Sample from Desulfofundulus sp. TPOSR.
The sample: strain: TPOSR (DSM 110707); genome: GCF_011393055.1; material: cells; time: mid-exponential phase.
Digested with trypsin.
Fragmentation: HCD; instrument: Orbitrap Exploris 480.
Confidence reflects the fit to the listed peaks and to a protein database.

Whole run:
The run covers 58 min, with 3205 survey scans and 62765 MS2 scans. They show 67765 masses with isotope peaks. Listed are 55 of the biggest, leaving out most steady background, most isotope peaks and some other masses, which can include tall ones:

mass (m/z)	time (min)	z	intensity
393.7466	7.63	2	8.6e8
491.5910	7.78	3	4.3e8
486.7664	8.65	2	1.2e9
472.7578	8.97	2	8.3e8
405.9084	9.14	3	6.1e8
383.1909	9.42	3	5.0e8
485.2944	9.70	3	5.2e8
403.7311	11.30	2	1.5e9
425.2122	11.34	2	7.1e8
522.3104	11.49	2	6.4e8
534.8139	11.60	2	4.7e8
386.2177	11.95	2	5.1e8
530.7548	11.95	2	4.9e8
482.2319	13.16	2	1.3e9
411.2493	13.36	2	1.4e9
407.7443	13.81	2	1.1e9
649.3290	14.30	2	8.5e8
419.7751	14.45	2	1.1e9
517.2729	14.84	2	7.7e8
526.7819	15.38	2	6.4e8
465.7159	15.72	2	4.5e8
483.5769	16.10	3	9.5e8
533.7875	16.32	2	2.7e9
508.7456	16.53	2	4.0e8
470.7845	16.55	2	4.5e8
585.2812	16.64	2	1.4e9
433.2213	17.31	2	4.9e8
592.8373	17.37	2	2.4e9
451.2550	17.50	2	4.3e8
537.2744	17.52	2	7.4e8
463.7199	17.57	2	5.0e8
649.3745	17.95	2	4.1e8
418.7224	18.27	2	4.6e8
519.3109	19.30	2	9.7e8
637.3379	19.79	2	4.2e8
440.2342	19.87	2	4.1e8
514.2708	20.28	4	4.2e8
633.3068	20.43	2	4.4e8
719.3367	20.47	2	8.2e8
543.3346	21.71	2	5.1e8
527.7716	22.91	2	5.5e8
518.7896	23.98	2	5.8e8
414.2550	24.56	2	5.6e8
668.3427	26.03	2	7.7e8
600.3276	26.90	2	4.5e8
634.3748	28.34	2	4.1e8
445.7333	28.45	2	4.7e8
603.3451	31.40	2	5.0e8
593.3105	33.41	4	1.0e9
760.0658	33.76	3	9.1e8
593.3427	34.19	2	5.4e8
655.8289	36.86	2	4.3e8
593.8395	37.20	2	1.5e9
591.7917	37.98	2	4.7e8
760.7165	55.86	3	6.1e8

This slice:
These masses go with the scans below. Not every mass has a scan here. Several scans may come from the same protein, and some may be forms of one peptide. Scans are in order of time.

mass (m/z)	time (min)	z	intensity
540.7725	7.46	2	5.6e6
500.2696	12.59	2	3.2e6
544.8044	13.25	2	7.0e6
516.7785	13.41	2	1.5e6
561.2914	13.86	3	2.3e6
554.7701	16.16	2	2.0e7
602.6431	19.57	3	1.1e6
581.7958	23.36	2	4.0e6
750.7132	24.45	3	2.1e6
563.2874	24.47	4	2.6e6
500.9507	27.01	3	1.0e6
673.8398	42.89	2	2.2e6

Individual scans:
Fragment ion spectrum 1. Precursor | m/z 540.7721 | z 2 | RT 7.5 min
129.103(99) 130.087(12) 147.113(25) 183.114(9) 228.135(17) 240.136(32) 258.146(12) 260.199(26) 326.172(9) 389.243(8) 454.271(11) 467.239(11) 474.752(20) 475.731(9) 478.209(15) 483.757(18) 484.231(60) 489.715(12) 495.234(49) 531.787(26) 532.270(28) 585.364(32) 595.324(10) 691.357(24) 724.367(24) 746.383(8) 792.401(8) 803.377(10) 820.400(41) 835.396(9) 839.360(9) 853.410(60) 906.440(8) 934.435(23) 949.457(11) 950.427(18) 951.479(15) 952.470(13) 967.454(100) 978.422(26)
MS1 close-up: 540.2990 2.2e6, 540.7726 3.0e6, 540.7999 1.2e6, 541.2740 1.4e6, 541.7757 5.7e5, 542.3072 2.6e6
Suggested sequence: INEERYEK
P(correct): 99%
Peak identities:
mz,ion
129.103,y_1-H2O
130.087,y_1-NH3
147.113,y_1
228.135,b_2
258.146,y_2-H2O
484.231,y_7^2
595.324,y_4
724.367,y_5
835.396,y_6-H2O
853.410,y_6
906.440,a_7
934.435,b_7
950.427,y_7-NH3
967.454,y_7

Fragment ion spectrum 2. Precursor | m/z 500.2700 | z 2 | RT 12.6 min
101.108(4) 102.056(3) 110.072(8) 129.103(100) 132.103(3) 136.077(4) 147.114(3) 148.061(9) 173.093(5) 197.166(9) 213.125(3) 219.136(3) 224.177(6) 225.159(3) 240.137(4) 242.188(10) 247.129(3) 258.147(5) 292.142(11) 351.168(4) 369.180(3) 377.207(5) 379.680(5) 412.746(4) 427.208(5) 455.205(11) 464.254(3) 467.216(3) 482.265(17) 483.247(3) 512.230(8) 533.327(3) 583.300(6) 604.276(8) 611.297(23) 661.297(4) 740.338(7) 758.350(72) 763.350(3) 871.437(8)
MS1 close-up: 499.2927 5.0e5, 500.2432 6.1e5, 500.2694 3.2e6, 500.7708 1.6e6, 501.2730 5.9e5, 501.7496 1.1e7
Suggested sequence: KLPGHYGVE
P(correct): 99%
Peak identities:
mz,ion
101.108,a_1
102.056,immonium E
110.072,immonium H
136.077,immonium Y
148.061,y_1
224.177,b_2-H2O
225.159,b_2-NH3
242.188,b_2
247.129,y_2
292.142,int PGH
377.207,b_7^2
379.680,y_7^2
455.205,int PGHY
467.216,y_4
512.230,int PGHYG
533.327,b_5
604.276,y_5
611.297,int PGHYGV
661.297,y_6
740.338,y_7-H2O
758.350,y_7
871.437,y_8

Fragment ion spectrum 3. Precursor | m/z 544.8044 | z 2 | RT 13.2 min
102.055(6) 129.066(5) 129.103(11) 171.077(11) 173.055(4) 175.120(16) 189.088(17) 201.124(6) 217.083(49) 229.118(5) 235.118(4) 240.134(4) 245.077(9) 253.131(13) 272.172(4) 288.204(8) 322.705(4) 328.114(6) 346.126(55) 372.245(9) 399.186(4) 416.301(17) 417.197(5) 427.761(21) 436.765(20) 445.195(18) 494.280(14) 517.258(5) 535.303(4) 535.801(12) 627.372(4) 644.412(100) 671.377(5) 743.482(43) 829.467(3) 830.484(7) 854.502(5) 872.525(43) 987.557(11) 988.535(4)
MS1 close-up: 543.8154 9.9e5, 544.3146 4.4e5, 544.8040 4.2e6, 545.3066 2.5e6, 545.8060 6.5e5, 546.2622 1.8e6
Suggested sequence: TDEVVEKLR
P(correct): 99%
Peak identities:
mz,ion
102.055,immonium E
175.120,y_1
189.088,a_2
201.124,int EV-CO
217.083,b_2
229.118,int EV
245.077,int DE
288.204,y_2
328.114,b_3-H2O
346.126,b_3
372.245,y_6^2
416.301,y_3
417.197,a_4
427.761,y_7-H2O^2
436.765,y_7^2
445.195,b_4
494.280,y_8^2
535.801,precursor-H2O^2
644.412,y_5
743.482,y_6
872.525,y_7
987.557,y_8

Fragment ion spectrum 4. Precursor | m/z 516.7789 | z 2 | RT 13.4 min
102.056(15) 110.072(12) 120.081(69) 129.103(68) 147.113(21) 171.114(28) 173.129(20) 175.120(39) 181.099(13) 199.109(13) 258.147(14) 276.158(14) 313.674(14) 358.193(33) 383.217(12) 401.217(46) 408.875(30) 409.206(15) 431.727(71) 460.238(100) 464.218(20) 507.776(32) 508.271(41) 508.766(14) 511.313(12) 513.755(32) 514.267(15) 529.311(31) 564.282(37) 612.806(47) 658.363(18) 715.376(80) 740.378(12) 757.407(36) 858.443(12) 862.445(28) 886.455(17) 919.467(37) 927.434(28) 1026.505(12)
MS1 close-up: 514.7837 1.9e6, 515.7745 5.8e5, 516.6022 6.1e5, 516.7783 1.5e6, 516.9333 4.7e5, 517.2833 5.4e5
Suggested sequence: LGFGEKPER
P(correct): 99%
Peak identities:
mz,ion
102.056,immonium E
120.081,immonium F
171.114,b_2
175.120,y_1
258.147,int EK
358.193,y_6^2
401.217,y_3
431.727,y_7^2
460.238,y_8^2
507.776,precursor-H2O^2
508.271,precursor-NH3^2
529.311,y_4
715.376,y_6
858.443,b_8
862.445,y_7
919.467,y_8

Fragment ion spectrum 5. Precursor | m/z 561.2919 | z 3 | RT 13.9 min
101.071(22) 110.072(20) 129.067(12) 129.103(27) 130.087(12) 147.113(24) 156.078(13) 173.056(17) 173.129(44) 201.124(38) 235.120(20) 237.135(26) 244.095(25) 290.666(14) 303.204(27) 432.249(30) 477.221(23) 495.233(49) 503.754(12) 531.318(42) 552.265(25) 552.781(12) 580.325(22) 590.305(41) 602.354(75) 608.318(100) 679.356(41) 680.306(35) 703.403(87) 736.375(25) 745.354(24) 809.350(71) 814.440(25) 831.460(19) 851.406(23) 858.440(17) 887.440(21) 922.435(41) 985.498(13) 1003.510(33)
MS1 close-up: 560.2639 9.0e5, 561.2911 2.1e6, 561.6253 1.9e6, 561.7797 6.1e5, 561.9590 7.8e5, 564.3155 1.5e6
Suggested sequence: VHGGGSLAGDQTAVEGVK
P(correct): 99%
Peak identities:
mz,ion
101.071,immonium Q
110.072,immonium H
129.067,int AG
129.103,y_1-H2O
130.087,y_1-NH3
147.113,y_1
173.056,int GD
173.129,int SL-CO
201.124,int SL
237.135,b_2
244.095,int DQ
303.204,y_3
432.249,y_4
477.221,b_6-H2O
495.233,b_6
531.318,y_5
580.325,a_7
590.305,b_7-H2O
602.354,y_6
608.318,b_7
679.356,b_8
703.403,y_7
736.375,b_9
814.440,y_8-NH3
831.460,y_8
851.406,b_10
985.498,y_10-H2O
1003.510,y_10

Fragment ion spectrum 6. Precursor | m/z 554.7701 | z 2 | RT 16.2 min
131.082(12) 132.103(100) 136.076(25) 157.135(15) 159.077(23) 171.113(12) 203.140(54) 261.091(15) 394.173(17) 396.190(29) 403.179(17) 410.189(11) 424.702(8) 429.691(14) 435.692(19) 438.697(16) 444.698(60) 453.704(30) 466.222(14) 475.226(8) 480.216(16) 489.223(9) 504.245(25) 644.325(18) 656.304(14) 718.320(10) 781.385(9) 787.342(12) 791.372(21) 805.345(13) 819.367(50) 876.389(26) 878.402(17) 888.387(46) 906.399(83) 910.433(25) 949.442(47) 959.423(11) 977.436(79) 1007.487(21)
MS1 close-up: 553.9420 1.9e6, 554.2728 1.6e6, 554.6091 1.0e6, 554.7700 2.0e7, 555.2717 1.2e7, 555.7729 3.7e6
Suggested sequence: TPERDGYSAI
P(correct): 99%
Peak identities:
mz,ion
131.082,int SA-CO
132.103,y_1
136.076,immonium Y
159.077,int SA
171.113,a_2
203.140,y_2
410.189,b_7^2
444.698,b_8-H2O^2
453.704,b_8^2
480.216,b_9-H2O^2
489.223,b_9^2
504.245,y_9^2
656.304,b_6
718.320,int PERDGY
781.385,y_7
791.372,a_7
819.367,b_7
878.402,a_8
888.387,b_8-H2O
906.399,b_8
910.433,y_8
949.442,a_9
959.423,b_9-H2O
977.436,b_9
1007.487,y_9

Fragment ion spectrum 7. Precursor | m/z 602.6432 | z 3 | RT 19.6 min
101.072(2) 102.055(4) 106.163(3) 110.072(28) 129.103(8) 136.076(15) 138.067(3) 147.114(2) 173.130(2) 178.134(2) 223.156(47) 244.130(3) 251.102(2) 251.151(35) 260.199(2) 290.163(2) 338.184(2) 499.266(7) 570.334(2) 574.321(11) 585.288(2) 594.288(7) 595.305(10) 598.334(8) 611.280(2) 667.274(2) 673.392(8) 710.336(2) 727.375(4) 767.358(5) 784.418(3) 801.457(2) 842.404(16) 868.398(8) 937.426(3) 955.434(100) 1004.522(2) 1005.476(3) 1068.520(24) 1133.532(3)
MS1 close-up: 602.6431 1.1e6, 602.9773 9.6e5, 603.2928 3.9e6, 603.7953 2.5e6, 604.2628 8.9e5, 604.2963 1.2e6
Suggested sequence: RVENVEDYQVGQEIK
P(correct): 99%
Peak identities:
mz,ion
101.072,immonium Q
102.055,immonium E
129.103,y_1-H2O
136.076,immonium Y
147.114,y_1
260.199,y_2
499.266,b_4
574.321,y_5
598.334,b_5
673.392,y_6
727.375,b_6
767.358,y_13-NH3^2
784.418,y_7-NH3
801.457,y_7
842.404,b_7
1005.476,b_8
1133.532,b_9

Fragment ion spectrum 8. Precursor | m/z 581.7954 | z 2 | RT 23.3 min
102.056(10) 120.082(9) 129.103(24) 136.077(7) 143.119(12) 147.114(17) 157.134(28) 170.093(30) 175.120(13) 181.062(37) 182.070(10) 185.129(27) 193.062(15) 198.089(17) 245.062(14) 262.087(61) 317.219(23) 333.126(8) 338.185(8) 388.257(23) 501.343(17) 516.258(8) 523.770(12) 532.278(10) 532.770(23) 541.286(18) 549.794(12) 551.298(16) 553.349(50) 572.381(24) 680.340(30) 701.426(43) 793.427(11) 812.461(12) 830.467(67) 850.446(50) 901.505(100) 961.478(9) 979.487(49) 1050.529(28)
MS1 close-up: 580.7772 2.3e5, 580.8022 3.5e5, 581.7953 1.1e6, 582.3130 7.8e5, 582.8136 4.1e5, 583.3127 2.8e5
Suggested sequence: NM[+15.9949]AEEALAGLK
P(correct): 99%
Peak identities:
mz,ion
102.056,immonium E
129.103,y_1-H2O
147.114,y_1
157.134,int AL-CO
185.129,int AL
198.089,b_2-CH4SO
245.062,b_2-NH3
262.087,b_2
317.219,y_3
333.126,b_3
388.257,y_4
501.343,y_5
516.258,y_10-NH3^2
549.794,precursor-CH4SO^2
572.381,y_6
701.426,y_7
812.461,y_8-H2O
830.467,y_8
901.505,y_9

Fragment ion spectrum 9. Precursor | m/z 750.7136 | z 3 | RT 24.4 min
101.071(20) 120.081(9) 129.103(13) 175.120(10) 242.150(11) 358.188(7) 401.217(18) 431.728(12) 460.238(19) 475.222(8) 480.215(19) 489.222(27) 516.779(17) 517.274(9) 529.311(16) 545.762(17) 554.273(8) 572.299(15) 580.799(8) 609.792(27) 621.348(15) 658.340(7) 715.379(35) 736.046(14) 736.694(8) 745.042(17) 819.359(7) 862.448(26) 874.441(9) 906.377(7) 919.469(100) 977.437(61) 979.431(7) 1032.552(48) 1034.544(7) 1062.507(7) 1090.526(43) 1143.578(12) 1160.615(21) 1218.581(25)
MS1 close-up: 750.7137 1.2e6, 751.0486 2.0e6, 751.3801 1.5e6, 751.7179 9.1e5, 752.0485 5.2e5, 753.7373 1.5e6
Compared with scan 6, the neutral mass is about 1141.59 Da heavier. Recurring here: scan 6's b_7, b_9 and b_9^2.
Suggested sequence: TPERDGYSAIQLGFGEKPER
P(correct): 99%
Peak identities:
mz,ion
101.071,immonium Q
120.081,immonium F
175.120,y_1
242.150,int IQ
358.188,y_6^2
401.217,y_3
431.728,y_7^2
460.238,y_8^2
480.215,b_9-H2O^2
489.222,b_9^2
516.779,y_9^2
529.311,y_4
545.762,b_10^2
572.299,y_10-NH3^2
580.799,y_10^2
609.792,b_11^2
715.379,y_6
745.042,precursor-NH3^3
819.359,b_7
862.448,y_7
919.469,y_8
977.437,b_9
1032.552,y_9
1090.526,b_10
1143.578,y_10-NH3
1160.615,y_10
1218.581,b_11

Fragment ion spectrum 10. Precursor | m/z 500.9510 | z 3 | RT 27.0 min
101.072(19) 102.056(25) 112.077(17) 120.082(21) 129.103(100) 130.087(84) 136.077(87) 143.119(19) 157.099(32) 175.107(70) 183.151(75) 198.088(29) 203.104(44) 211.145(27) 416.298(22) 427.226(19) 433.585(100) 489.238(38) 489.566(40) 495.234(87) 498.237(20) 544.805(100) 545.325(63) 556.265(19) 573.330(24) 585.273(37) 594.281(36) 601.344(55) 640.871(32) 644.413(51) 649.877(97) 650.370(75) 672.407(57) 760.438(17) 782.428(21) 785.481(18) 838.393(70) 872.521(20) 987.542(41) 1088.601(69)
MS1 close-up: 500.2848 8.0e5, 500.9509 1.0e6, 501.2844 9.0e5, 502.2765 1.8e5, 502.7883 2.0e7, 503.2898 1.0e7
Against scan 3, the neutral mass is about 412.24 Da heavier. The peaks in common include that scan's y_3, y_5, y_7 and y_8.
Suggested sequence: TTPLTDEVVEKLR
P(correct): 99%
Peak identities:
mz,ion
102.056,immonium E
175.107,a_2
203.104,b_2
416.298,y_3
433.585,y_11^3
544.805,y_9^2
556.265,int PLTDE
601.344,y_10^2
640.871,y_11-H2O^2
644.413,y_5
649.877,y_11^2
872.521,y_7
987.542,y_8
1088.601,y_9

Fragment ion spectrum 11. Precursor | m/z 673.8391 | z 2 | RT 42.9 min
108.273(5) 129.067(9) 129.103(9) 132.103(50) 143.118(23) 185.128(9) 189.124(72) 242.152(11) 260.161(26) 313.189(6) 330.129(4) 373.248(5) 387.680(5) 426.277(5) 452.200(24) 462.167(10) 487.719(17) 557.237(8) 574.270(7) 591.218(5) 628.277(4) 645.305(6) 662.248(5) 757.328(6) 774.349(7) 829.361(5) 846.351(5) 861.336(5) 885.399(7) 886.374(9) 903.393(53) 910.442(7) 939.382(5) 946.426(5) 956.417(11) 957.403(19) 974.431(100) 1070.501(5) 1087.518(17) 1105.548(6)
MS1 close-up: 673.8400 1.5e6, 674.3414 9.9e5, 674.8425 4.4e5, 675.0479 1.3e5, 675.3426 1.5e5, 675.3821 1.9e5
Suggested sequence: AGLANM[+15.9949]AEEALAGL
P(correct): 99%
Peak identities:
mz,ion
129.067,b_2
132.103,y_1
185.128,int LA
189.124,y_2
242.152,b_3
260.161,y_3
313.189,b_4
330.129,int AEE
373.248,y_4
462.167,int NM[+15.9949]AE
557.237,b_6-NH3
574.270,b_6
628.277,b_7-NH3
645.305,b_7
757.328,b_8-NH3
774.349,b_8
886.374,b_9-NH3
903.393,b_9
956.417,b_10-H2O
957.403,b_10-NH3
974.431,b_10
1070.501,b_11-NH3
1087.518,b_11

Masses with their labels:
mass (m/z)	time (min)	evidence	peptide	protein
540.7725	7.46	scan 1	INEERYEK	Uncharacterized protein (A0A1M6L4V5)
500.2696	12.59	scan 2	KLPGHYGVE	rplC
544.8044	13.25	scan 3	TDEVVEKLR	Fumarate hydratase subunit beta (A0A1M6BK65)
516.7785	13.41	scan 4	LGFGEKPER	rplC
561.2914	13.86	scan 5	VHGGGSLAGDQTAVEGVK	DctP family TRAP transporter solute-binding subunit (A0A6N7IM54)
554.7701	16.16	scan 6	TPERDGYSAI	rplC
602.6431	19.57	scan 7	RVENVEDYQVGQEIK	rplC
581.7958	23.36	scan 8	NM[+15.9949]AEEALAGLK	Uncharacterized protein (A0A1M6L4V5)
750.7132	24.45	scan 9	TPERDGYSAIQLGFGEKPER	rplC
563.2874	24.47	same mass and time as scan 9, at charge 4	TPERDGYSAIQLGFGEKPER	rplC
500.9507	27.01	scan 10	TTPLTDEVVEKLR	Fumarate hydratase subunit beta (A0A1M6BK65)
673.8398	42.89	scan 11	AGLANM[+15.9949]AEEALAGL	Uncharacterized protein (A0A1M6L4V5)

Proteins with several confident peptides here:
- Scans 1, 8 and 11: 3 peptides of Uncharacterized protein (SAMN02745219_03056, A0A1M6L4V5, Desulfofundulus thermosubterraneus). These scans cover residues 9-16 and 20-34 of its 96 residues.
- Scans 2, 4, 6, 7 and 9: 5 peptides of Large ribosomal subunit protein uL3 (rplC, A0A1M6G7L0, Desulfofundulus thermosubterraneus). These scans cover residues 40-59, 84-98 and 159-167 of its 209 residues.
- Scans 3 and 10: 2 peptides of Fumarate hydratase subunit beta (SAMN02745219_00423, A0A1M6BK65, Desulfofundulus thermosubterraneus). These scans cover residues 7-19 of its 184 residues.